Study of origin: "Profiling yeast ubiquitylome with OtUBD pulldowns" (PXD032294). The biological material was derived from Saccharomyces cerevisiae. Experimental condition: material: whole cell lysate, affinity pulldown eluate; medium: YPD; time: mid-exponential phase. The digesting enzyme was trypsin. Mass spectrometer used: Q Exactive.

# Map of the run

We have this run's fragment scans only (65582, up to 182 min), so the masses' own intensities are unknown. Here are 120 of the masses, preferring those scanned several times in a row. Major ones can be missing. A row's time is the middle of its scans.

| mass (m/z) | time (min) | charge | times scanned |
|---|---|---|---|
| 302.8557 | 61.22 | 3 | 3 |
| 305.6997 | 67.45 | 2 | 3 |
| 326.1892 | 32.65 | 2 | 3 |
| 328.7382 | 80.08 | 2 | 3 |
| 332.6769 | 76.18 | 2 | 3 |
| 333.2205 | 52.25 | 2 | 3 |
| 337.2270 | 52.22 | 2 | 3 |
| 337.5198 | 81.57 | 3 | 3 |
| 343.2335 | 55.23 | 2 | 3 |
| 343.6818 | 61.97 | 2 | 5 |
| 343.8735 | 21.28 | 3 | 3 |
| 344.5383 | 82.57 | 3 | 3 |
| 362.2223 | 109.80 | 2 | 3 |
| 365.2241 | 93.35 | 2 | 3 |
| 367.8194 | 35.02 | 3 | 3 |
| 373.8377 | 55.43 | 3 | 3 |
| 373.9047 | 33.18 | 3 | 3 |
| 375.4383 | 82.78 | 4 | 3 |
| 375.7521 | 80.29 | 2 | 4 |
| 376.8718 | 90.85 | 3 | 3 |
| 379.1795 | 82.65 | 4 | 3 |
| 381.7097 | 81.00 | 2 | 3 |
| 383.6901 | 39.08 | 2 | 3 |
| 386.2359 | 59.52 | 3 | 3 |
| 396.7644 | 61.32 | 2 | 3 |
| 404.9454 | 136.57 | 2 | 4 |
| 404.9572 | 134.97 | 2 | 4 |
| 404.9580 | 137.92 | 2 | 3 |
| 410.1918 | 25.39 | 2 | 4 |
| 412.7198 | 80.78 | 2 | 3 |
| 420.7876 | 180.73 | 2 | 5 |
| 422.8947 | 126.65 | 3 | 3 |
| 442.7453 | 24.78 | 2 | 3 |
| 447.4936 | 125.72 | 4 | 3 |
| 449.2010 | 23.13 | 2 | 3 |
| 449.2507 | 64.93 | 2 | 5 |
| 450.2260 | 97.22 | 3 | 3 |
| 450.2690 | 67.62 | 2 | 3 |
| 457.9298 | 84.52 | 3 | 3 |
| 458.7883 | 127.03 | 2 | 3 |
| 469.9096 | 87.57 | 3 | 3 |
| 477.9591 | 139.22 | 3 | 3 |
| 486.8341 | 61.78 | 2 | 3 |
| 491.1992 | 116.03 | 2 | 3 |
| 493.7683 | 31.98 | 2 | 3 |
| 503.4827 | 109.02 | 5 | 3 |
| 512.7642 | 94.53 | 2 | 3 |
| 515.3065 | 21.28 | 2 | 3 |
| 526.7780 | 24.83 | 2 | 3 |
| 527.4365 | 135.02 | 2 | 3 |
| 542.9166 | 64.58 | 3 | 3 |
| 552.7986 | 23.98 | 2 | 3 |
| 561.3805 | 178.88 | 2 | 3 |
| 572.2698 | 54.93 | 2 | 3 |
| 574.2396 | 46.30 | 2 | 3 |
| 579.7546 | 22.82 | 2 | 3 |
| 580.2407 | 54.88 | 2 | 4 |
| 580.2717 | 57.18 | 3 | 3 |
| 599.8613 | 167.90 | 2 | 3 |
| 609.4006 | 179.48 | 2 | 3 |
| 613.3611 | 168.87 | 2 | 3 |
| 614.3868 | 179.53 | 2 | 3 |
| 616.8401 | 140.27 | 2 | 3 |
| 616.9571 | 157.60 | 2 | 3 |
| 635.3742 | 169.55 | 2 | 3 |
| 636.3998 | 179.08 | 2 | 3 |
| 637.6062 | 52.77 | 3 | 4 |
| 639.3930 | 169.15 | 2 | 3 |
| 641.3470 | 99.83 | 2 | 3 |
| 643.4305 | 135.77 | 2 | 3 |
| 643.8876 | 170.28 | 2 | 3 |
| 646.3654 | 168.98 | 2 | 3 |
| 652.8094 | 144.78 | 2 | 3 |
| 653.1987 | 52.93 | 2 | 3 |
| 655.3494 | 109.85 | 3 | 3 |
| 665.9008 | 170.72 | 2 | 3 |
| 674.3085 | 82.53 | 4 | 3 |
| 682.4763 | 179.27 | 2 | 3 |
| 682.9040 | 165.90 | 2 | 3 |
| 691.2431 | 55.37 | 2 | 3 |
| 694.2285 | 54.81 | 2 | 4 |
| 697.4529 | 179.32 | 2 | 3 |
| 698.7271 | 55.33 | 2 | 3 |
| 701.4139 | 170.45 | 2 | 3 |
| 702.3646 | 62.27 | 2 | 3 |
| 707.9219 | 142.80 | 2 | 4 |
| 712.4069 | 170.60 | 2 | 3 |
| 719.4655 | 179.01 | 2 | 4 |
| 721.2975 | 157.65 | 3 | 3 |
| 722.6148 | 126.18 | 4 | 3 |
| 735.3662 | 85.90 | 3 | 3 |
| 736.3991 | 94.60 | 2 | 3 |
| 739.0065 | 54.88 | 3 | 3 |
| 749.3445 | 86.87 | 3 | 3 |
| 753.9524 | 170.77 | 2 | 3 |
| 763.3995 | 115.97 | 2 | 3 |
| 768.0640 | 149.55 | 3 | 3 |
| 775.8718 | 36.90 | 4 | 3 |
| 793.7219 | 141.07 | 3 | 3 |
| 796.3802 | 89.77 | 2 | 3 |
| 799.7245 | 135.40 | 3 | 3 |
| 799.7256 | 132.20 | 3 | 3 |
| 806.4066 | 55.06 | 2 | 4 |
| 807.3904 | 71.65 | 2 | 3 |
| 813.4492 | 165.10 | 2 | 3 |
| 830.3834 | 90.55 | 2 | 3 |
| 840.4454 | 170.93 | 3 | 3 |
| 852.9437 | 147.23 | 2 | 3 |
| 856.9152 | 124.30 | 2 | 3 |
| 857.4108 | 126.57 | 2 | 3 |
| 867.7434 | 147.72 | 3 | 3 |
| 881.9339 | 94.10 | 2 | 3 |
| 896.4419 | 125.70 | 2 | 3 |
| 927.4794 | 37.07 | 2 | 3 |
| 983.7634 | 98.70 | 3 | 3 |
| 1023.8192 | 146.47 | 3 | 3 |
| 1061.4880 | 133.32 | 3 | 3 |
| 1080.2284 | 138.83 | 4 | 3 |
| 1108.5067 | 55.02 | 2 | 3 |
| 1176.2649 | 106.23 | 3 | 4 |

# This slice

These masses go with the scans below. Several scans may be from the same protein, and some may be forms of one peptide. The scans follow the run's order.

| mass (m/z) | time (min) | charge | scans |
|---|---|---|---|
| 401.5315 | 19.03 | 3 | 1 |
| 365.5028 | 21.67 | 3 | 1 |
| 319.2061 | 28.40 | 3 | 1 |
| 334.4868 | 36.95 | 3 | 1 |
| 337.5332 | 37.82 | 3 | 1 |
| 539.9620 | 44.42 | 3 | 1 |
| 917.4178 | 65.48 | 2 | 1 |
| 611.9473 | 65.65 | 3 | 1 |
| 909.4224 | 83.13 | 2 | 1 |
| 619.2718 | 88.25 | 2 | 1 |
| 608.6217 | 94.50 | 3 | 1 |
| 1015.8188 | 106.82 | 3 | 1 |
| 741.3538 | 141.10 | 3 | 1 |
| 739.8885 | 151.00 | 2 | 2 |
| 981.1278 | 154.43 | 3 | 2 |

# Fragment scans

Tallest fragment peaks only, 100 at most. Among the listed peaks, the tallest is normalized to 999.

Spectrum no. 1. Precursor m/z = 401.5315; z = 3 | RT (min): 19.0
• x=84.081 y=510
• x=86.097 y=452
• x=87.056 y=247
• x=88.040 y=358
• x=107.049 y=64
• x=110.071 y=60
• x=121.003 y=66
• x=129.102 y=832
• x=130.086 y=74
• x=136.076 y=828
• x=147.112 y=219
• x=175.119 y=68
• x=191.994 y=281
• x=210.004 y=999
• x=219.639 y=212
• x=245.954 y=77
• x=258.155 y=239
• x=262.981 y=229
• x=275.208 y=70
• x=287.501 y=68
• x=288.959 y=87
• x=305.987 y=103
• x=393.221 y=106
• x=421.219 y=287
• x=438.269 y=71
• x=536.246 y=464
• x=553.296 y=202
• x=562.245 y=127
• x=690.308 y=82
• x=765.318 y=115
Assigned peaks:
mz,ion
84.081,immonium K-17
87.056,immonium N
88.040,immonium D
129.102,y(1)-18
130.086,y(1)-17
136.076,immonium Y
147.112,y(1)
219.639,y(3)^2
258.155,b(2)
275.208,y(2)
393.221,a(3)
421.219,b(3)
438.269,y(3)
536.246,b(4)
553.296,y(4)
765.318,b(6)
Ranked matches:
1. RTYDNDYKK - confident, 99%

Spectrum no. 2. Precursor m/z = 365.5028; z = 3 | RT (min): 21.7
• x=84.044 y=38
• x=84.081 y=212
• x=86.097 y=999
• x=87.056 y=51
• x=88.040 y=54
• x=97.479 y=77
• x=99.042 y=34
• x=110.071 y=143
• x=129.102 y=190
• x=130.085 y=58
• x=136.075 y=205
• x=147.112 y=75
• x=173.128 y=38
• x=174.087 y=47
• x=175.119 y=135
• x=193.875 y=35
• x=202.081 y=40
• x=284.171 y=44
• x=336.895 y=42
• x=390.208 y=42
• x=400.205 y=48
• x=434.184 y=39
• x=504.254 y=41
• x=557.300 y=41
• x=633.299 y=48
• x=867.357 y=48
Assigned peaks:
mz,ion
84.044,immonium E-18
84.081,immonium K-17
86.097,immonium L/I
87.056,immonium N
110.071,immonium H
129.102,y(1)-18
130.085,y(1)-17
136.075,immonium Y
147.112,y(1)
174.087,int(NS-28)
202.081,int(NS)
284.171,y(2)
434.184,y(7)^2
504.254,y(4)
633.299,y(5)
867.357,y(7)
Ranked matches:
1. INSM(ox)EGYHK - fairly confident, 90%

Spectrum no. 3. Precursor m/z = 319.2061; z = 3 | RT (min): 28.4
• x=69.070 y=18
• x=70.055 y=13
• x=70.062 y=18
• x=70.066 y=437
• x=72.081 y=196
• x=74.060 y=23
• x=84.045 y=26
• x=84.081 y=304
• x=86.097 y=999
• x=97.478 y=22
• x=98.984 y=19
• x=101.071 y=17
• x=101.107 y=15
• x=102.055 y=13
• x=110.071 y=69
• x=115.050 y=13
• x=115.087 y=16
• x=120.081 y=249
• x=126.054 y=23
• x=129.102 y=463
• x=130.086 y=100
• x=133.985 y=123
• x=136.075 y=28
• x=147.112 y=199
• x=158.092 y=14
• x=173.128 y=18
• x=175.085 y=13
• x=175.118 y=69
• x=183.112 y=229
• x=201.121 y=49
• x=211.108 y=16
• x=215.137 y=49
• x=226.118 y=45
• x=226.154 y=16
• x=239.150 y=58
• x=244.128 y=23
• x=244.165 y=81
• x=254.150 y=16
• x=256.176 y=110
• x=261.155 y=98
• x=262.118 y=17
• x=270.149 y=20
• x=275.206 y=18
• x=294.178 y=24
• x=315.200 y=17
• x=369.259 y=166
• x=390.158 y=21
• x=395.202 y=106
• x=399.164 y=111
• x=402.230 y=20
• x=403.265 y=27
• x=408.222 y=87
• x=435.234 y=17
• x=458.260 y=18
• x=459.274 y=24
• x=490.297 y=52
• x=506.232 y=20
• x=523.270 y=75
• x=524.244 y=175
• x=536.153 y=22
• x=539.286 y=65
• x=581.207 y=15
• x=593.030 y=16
Assigned peaks:
mz,ion
70.066,immonium P
72.081,immonium V
74.060,y(1)^2
84.081,immonium K-17
86.097,immonium L/I
101.107,immonium K
120.081,b(2)-17^2
129.102,y(1)-18
130.086,y(1)-17
147.112,y(1)
239.150,b(2)-17
256.176,b(2)
275.206,y(2)
294.178,y(6)^2
369.259,b(3)
403.265,y(4)
490.297,y(5)
Ranked matches:
1. VRLPSGAKK - confident, 99%

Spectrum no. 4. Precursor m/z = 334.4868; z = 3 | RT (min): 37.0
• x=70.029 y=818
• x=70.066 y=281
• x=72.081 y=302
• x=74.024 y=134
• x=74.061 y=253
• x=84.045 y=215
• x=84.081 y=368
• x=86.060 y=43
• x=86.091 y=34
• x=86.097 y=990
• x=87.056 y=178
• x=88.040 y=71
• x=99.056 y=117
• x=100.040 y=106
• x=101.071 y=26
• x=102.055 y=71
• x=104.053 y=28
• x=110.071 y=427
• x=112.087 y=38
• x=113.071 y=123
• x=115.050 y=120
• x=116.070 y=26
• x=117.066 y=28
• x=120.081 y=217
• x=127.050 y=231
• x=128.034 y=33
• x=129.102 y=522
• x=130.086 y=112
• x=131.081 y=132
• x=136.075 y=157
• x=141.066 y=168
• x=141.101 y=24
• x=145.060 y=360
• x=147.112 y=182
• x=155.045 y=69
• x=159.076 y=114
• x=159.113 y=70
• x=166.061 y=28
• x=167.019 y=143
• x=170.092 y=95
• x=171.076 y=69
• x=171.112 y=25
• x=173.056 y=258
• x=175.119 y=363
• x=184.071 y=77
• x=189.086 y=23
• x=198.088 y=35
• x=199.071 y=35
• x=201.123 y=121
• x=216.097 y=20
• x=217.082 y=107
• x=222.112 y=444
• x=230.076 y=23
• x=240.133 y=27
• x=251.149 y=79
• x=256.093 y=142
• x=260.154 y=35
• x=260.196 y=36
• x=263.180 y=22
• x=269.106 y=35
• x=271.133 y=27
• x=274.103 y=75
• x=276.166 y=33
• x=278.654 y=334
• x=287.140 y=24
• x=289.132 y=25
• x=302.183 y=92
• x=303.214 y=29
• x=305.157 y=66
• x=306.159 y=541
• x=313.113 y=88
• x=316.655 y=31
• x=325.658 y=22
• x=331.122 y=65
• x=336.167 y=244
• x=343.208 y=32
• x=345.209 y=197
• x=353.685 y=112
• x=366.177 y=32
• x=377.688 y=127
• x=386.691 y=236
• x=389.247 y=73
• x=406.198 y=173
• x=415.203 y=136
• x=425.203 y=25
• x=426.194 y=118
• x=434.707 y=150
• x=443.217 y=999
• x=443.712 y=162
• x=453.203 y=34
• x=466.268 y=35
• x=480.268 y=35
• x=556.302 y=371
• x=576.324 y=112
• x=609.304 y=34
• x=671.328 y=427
Assigned peaks:
mz,ion
74.061,immonium T
86.097,immonium L/I
87.056,int(GG-28)
88.040,a(1)
104.053,immonium M
110.071,immonium H
112.087,immonium R-17
115.050,int(GG)
131.081,int(GT-28)
141.066,int(GT-18)
145.060,a(2)
155.045,b(2)-18
159.076,int(GT)
173.056,b(2)
175.119,y(1)
189.086,int(TD-28)
198.088,int(GGT-18)
199.071,int(TD-18)
216.097,int(GGT)
217.082,int(TD)
222.112,y(3)^2
230.076,b(3)
251.149,int(IH)
256.093,int(GTD-18)
269.106,int(HM)
274.103,int(GTD)
278.654,y(4)^2
289.132,y(2)-17
306.159,y(2)
313.113,b(4)-18
331.122,b(4)
336.167,y(5)^2
366.177,int(DIH)
377.688,y(6)-18^2
386.691,y(6)^2
406.198,y(7)-18^2
415.203,y(7)^2
425.203,y(3)-18
426.194,y(3)-17
434.707,y(8)-18^2
443.217,y(3)
443.712,y(8)^2
556.302,y(4)
671.328,y(5)
Ranked matches:
1. N(deam)GGTDIHMR - confident, 99%

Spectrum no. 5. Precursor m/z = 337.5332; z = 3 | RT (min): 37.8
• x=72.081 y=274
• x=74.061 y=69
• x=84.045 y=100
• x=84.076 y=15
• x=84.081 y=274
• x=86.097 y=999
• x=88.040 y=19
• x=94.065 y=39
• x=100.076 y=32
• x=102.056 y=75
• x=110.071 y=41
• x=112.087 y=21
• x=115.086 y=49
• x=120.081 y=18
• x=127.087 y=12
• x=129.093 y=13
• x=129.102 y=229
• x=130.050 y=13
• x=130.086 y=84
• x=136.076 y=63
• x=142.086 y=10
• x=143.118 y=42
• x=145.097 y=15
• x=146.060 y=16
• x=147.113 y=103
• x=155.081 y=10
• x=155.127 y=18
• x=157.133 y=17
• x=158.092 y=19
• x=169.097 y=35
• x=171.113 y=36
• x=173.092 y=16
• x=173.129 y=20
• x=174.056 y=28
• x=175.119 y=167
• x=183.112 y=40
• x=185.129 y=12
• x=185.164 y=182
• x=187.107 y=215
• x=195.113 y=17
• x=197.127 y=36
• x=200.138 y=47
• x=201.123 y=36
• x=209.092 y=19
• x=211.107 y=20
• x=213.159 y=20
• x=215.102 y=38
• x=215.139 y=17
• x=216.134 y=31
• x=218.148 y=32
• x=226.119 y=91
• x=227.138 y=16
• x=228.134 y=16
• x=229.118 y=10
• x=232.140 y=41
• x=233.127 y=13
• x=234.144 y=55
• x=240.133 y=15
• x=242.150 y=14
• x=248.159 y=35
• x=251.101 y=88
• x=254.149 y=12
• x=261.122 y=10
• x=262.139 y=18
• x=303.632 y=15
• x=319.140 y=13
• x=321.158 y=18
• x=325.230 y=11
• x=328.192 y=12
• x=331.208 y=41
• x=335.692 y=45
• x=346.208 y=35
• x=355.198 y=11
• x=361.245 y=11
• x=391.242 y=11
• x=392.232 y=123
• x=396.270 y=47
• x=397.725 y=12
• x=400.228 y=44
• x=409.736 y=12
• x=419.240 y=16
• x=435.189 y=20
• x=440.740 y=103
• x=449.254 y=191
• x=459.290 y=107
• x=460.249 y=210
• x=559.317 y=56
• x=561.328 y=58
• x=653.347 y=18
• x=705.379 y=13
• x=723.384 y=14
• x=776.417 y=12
Assigned peaks:
mz,ion
84.045,immonium Q-17
86.097,immonium L/I
112.087,immonium R-17
158.092,y(1)-17
175.119,y(1)
200.138,a(2)
211.107,b(2)-17
228.134,b(2)
335.692,y(5)^2
392.232,y(6)^2
400.228,y(3)
409.736,b(7)-18^2
440.740,y(7)-17^2
449.254,y(7)^2
653.347,y(5)-17
Ranked matches:
1. LNLNRPQR - confident, 98%

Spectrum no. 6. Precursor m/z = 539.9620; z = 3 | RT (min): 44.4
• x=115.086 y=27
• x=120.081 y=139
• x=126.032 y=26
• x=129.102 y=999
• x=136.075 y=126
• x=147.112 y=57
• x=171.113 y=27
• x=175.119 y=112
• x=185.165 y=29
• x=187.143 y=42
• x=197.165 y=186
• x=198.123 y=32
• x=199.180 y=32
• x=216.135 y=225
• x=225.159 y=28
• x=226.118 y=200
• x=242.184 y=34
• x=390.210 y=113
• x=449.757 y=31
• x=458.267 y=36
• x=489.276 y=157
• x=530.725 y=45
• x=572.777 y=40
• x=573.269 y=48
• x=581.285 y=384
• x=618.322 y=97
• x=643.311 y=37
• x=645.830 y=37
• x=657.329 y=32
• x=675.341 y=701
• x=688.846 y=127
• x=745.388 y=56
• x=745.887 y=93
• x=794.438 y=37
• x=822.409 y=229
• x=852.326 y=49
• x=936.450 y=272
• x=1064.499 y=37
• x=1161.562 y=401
Assigned peaks:
mz,ion
120.081,immonium F
175.119,y(1)
198.123,int(PQ-28)
216.135,int(SK)
225.159,b(2)-17
226.118,int(PQ)
242.184,b(2)
390.210,y(3)
489.276,y(4)
572.777,y(10)-17^2
581.285,y(10)^2
618.322,y(5)
657.329,y(6)-18
675.341,y(6)
688.846,y(12)^2
745.388,y(13)^2
745.887,y(13)^2 13C
822.409,y(7)
936.450,y(8)
1161.562,y(10)
Ranked matches:
1. KISKPQNFGEVQSR - confident, 99%

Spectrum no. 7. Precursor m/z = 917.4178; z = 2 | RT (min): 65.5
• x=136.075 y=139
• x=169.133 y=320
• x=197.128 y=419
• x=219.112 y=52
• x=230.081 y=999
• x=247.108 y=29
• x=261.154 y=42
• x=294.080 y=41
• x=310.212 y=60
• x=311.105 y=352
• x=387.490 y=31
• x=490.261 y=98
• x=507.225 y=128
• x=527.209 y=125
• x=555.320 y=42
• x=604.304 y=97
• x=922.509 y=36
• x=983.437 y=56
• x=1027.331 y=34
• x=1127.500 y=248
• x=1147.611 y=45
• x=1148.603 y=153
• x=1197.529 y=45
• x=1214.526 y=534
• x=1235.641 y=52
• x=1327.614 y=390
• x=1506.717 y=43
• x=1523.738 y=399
Assigned peaks:
mz,ion
136.075,immonium Y
169.133,int(PV-28)
197.128,int(PV)
247.108,b(2)-64
261.154,y(2)
310.212,int(PVI)
311.105,b(2)
490.261,y(4)
507.225,b(4)
604.304,y(5)
983.437,y(8)
1127.500,y(10)
1214.526,y(11)
1327.614,y(12)
1506.717,y(14)-17
1523.738,y(14)
Ranked matches:
1. YM(ox)PVISGSTYDNTQNK - confident, 99%

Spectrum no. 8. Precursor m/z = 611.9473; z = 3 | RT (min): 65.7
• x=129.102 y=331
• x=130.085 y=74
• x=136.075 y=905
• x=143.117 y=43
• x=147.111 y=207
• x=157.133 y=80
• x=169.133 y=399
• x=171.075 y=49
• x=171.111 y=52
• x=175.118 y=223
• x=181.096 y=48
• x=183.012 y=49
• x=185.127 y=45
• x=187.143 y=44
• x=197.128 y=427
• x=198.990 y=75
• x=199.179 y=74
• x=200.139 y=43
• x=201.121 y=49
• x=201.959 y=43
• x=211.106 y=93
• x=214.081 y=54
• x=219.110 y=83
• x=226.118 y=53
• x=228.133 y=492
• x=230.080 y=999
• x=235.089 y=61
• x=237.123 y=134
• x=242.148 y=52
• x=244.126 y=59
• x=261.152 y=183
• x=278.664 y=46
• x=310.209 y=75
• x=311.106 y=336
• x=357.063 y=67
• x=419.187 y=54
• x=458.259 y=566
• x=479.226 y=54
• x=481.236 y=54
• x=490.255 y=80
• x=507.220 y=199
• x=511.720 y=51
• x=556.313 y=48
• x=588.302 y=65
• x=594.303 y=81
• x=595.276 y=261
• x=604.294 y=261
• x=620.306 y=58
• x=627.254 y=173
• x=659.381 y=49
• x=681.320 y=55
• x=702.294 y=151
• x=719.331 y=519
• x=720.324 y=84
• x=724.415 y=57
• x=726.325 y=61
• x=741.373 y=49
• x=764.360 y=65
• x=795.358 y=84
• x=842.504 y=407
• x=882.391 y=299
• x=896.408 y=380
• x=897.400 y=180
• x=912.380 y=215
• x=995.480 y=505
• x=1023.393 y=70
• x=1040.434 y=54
Same neutral mass as scan 7, at another charge and at about the same time. Shared peaks include scan 7's b(2), b(4), y(2), y(4) and y(5).
Assigned peaks:
mz,ion
129.102,y(1)-18
130.085,y(1)-17
136.075,immonium Y
147.111,y(1)
237.123,y(4)-17^2
244.126,y(2)-17
261.152,y(2)
310.209,int(PVI)
311.106,b(2)
479.226,a(4)
490.255,y(4)
507.220,b(4)
604.294,y(5)
620.306,b(5)
702.294,y(6)-17
719.331,y(6)
764.360,b(7)
882.391,y(7)
Ranked matches:
1. YM(ox)PVISGSTYDNTQNK - confident, 99%

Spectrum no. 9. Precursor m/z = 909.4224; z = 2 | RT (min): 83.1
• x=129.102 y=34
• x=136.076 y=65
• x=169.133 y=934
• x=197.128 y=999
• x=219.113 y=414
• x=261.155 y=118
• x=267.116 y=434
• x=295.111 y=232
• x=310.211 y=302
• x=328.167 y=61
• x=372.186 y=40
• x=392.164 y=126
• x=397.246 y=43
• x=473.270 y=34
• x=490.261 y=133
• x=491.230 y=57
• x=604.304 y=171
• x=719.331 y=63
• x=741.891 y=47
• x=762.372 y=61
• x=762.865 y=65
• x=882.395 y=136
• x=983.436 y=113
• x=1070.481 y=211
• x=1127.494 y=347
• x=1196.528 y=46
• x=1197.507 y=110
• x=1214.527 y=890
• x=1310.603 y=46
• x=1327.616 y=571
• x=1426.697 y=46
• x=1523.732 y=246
Relative to scan 8, the neutral mass is about 15.99 Da lighter. Shared peaks include that scan's y(2), y(4), y(5), y(6) and y(7). Moved by the same mass: scan 8's b(2) to 295.111, b(4) to 491.230.
Assigned peaks:
mz,ion
129.102,y(1)-18
136.076,immonium Y
169.133,int(PV-28)
197.128,int(PV)
261.155,y(2)
267.116,a(2)
295.111,b(2)
310.211,int(PVI)
328.167,int(MPV)
372.186,y(3)-17
392.164,b(3)
397.246,int(PVIS)
490.261,y(4)
491.230,b(4)
604.304,y(5)
719.331,y(6)
762.372,y(14)^2
882.395,y(7)
983.436,y(8)
1070.481,y(9)
1127.494,y(10)
1196.528,b(11)-18
1197.507,y(11)-17
1214.527,b(11)
1310.603,y(12)-17
1327.616,y(12)
1426.697,y(13)
1523.732,y(14)
Ranked matches:
1. YMPVISGSTYDNTQNK - confident, 99%

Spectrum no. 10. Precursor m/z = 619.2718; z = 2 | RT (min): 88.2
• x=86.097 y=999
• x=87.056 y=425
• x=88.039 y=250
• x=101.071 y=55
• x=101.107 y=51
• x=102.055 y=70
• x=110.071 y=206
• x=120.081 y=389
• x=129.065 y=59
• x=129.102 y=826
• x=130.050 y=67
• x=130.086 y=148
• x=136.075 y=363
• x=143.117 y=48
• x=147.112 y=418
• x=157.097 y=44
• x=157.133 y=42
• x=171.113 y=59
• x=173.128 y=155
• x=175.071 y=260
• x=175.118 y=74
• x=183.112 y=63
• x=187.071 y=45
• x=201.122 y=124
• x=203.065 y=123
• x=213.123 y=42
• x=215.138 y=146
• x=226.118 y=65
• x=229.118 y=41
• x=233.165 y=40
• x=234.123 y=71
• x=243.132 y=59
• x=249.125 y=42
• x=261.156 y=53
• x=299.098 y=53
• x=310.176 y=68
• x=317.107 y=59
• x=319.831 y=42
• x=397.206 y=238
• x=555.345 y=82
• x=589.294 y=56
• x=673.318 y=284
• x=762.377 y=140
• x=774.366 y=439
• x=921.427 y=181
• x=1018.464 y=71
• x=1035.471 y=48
Assigned peaks:
mz,ion
87.056,immonium N
88.039,a(1)
101.107,immonium K
102.055,immonium E
120.081,immonium F
129.102,y(1)-18
130.086,y(1)-17
136.075,immonium Y
147.112,y(1)
175.071,a(2)
203.065,b(2)
249.125,int(FT)
299.098,b(3)-18
310.176,y(2)
317.107,b(3)
397.206,y(3)
673.318,y(5)
774.366,y(6)
921.427,y(7)
1018.464,y(8)-17
1035.471,y(8)
Ranked matches:
1. DSNFTFESYK - confident, 99%

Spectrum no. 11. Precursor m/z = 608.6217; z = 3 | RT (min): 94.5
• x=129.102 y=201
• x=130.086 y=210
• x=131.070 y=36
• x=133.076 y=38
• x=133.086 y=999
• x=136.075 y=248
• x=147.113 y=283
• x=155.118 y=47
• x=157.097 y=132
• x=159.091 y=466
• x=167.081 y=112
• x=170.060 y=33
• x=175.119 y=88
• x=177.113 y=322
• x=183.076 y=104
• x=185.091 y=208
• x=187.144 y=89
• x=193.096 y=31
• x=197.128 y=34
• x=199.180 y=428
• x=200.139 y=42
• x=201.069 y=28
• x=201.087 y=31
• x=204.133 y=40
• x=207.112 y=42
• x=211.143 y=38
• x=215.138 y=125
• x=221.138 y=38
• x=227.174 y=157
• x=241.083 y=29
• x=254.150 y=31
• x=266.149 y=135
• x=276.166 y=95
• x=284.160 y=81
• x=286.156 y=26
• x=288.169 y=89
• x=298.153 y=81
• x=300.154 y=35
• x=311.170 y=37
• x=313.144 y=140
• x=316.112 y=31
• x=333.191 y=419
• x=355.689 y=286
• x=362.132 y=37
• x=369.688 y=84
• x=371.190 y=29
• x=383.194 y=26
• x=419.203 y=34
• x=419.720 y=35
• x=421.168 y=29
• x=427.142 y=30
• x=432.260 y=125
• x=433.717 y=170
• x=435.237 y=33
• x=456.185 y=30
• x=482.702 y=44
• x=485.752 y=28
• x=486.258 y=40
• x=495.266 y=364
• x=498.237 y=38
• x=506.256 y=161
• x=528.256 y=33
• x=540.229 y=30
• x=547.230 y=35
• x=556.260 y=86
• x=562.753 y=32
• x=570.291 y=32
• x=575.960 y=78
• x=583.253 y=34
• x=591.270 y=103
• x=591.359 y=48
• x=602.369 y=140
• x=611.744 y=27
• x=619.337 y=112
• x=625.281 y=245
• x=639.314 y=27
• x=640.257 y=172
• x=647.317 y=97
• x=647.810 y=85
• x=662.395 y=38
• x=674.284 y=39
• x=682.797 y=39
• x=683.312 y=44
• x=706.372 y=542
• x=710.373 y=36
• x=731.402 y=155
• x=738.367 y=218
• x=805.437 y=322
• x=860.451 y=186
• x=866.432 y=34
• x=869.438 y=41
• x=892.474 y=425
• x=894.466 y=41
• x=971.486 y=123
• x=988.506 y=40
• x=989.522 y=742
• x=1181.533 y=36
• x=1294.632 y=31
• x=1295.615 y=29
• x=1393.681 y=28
Assigned peaks:
mz,ion
129.102,y(1)-18
130.086,y(1)-17
147.113,y(1)
159.091,immonium W
300.154,int(EGL)
313.144,b(5)-98^2
316.112,int(EEG)
333.191,y(2)
362.132,b(5)^2
369.688,b(6)-98^2
371.190,int(IQE)
419.203,b(3)
432.260,y(3)
433.717,b(7)-98^2
482.702,b(7)^2
485.752,y(8)-18^2
498.237,b(8)-98^2
547.230,b(8)^2
556.260,b(4)
562.753,b(9)-98^2
575.960,p-98^3
591.270,b(10)-98^2
602.369,y(5)
611.744,b(9)^2
625.281,b(5)-98
640.257,b(10)^2
647.810,b(11)-98^2
731.402,y(6)
738.367,b(6)-98
860.451,y(7)
866.432,b(7)-98
971.486,y(8)-17
988.506,y(8)
1181.533,b(10)-98
1294.632,b(11)-98
1393.681,b(12)-98
Ranked matches:
1. FDRHS(ph)IQEEGLVWK - confident, 99%

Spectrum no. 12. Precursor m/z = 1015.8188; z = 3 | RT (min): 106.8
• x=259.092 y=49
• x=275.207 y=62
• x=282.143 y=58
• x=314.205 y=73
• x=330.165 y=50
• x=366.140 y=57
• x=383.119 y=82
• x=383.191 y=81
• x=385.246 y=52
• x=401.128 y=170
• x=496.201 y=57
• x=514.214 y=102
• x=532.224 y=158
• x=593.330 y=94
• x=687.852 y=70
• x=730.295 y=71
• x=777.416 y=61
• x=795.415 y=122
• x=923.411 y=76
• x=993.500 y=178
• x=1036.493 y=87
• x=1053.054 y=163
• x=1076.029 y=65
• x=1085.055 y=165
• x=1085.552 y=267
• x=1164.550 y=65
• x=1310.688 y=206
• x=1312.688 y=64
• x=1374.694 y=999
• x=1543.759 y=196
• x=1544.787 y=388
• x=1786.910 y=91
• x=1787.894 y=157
Assigned peaks:
mz,ion
259.092,int(EE)
275.207,y(2)
282.143,int(PSP)
330.165,int(SLE)
383.191,int(PSPT)
401.128,b(4)-18
514.214,b(5)-18
532.224,b(5)
687.852,y(11)^2
730.295,b(7)-18
923.411,y(7)
1036.493,y(8)
1053.054,y(19)-64^2
1085.055,y(19)^2
1085.552,y(19)^2 13C
1164.550,y(9)
1310.688,y(11)-64
1374.694,y(11)
1786.910,y(15)
Ranked matches:
1. ESDSLESEPSPTPTTIPIQINM(ox)EEEKK - fairly confident, 90%

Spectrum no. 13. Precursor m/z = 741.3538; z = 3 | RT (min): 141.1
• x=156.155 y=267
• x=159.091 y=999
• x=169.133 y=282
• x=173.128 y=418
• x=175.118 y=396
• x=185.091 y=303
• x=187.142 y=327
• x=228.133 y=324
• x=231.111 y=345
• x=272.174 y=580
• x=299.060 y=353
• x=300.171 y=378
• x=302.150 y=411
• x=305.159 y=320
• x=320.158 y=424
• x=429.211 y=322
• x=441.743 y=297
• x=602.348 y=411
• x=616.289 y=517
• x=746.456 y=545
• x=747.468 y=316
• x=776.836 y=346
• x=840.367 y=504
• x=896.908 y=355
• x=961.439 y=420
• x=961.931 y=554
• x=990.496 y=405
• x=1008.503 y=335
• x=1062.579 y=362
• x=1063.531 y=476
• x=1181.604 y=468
Assigned peaks:
mz,ion
159.091,immonium W
175.118,y(1)
272.174,a(2)
300.171,b(2)
429.211,b(3)
616.289,y(9)^2
840.367,y(13)^2
896.908,y(14)^2
961.439,y(15)^2
Ranked matches:
1. IWEIGFEDVRDQWNEER as its M+1 isotope - fairly confident, 90%

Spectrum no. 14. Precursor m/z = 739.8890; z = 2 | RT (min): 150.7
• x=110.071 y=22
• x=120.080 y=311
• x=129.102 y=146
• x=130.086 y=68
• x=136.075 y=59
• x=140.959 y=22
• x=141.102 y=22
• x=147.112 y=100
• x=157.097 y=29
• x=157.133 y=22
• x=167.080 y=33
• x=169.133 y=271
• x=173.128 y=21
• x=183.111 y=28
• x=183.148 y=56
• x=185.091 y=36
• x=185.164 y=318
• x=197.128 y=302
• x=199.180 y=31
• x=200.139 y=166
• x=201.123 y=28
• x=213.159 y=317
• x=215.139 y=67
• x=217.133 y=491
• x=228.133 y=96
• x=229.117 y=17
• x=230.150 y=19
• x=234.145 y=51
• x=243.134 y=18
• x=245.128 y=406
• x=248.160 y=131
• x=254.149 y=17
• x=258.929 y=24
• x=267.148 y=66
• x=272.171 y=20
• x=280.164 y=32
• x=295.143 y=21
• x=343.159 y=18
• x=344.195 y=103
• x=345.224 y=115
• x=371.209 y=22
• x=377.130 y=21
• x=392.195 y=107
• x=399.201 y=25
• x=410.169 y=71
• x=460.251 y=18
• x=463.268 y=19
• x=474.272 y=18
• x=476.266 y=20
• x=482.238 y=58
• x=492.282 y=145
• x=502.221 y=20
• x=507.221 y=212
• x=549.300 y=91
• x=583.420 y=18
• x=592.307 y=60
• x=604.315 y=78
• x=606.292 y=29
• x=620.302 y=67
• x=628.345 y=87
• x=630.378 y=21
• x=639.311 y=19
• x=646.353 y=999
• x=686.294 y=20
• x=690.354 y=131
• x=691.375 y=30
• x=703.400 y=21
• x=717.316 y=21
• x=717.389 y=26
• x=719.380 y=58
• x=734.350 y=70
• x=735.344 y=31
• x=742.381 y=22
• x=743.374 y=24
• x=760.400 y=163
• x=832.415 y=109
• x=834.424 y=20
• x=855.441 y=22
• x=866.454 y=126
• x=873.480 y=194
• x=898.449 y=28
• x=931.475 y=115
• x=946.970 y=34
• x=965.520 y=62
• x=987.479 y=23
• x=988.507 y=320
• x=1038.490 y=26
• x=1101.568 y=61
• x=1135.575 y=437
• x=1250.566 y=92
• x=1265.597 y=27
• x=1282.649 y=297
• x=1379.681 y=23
Assigned peaks:
mz,ion
120.080,immonium F
129.102,y(1)-18
130.086,y(1)-17
147.112,y(1)
169.133,a(2)
197.128,b(2)
200.139,int(LN-28)
201.123,int(DL-28)
217.133,int(PF-28)
228.133,int(LN)
229.117,int(DL)
230.150,y(2)-18
245.128,int(PF)
248.160,y(2)
267.148,int(FF-28)
295.143,int(FF)
343.159,int(DLN)
344.195,b(3)
392.195,int(PFF)
399.201,int(PGPF)
410.169,int(FFD)
474.272,y(4)-18
492.282,y(4)
507.221,int(PFFD)
549.300,y(5)
606.292,b(5)
620.302,int(PFFDL)
628.345,y(6)-18
646.353,y(6)
690.354,y(12)^2
691.375,a(6)
719.380,b(6)
734.350,int(PFFDLN)
742.381,y(7)-18
743.374,y(7)-17
760.400,y(7)
873.480,y(8)
987.479,b(9)
988.507,y(9)
1135.575,y(10)
1265.597,y(11)-17
1282.649,y(11)
1379.681,y(12)
Ranked matches:
1. VPFFDLNPGPFTK - confident, 99%

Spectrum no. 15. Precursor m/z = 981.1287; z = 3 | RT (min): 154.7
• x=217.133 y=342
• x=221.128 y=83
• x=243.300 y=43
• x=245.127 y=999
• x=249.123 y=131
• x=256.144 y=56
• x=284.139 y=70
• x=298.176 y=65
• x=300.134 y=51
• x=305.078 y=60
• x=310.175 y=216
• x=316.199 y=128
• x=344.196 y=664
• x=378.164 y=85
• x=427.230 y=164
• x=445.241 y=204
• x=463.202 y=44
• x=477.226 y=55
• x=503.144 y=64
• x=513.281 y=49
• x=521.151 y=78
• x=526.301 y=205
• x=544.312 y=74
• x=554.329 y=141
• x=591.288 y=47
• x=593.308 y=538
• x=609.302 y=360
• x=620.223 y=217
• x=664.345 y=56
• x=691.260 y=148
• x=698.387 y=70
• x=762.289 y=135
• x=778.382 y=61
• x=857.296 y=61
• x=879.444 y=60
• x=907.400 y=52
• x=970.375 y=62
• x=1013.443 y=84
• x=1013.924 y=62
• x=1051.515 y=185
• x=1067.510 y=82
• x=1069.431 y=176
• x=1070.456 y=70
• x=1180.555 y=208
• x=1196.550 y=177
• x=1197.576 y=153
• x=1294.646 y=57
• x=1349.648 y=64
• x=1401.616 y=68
Assigned peaks: no assignments
Ranked matches: unassigned

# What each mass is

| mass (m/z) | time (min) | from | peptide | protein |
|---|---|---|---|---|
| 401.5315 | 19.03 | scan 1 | RTYDNDYKK | OPT1 |
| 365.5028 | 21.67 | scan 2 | INSM(ox)EGYHK | YNL058C (or a close relative) |
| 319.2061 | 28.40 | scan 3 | VRLPSGAKK | RPL2B |
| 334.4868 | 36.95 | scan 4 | N(deam)GGTDIHMR | OPT1 |
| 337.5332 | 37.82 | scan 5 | LNLNRPQR | YNL058C (or a close relative) |
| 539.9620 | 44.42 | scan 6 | KISKPQNFGEVQSR | YIP3 |
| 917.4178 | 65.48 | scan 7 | YM(ox)PVISGSTYDNTQNK | OPT1 |
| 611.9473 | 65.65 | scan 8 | YM(ox)PVISGSTYDNTQNK | OPT1 |
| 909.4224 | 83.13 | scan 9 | YMPVISGSTYDNTQNK | OPT1 |
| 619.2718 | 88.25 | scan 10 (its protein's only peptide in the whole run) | DSNFTFESYK | TVP23 (rests on one peptide) |
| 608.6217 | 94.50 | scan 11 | FDRHS(ph)IQEEGLVWK | OPT1 |
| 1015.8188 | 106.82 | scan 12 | ESDSLESEPSPTPTTIPIQINM(ox)EEEKK | OPT1 |
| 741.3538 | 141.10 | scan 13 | IWEIGFEDVRDQWNEER as its M+1 isotope | ANP1 |
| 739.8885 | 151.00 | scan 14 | VPFFDLNPGPFTK | OPT1 |
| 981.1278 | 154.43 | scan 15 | no label | - |

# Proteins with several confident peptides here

- Scans 1, 4, 7, 8, 9, 11, 12 and 14: 6 peptides of Oligopeptide transporter 1 (OPT1, P40897). These scans cover residues 7-33, 63-76, 163-175, 383-398, 463-471 and 775-783 of its 799 residues.
- Scans 2 and 5: 2 peptides of Vacuolar membrane protein YNL058C (YNL058C, P53947). These scans cover residues 246-253 and 264-272 of its 316 residues. Each could also come from a close relative.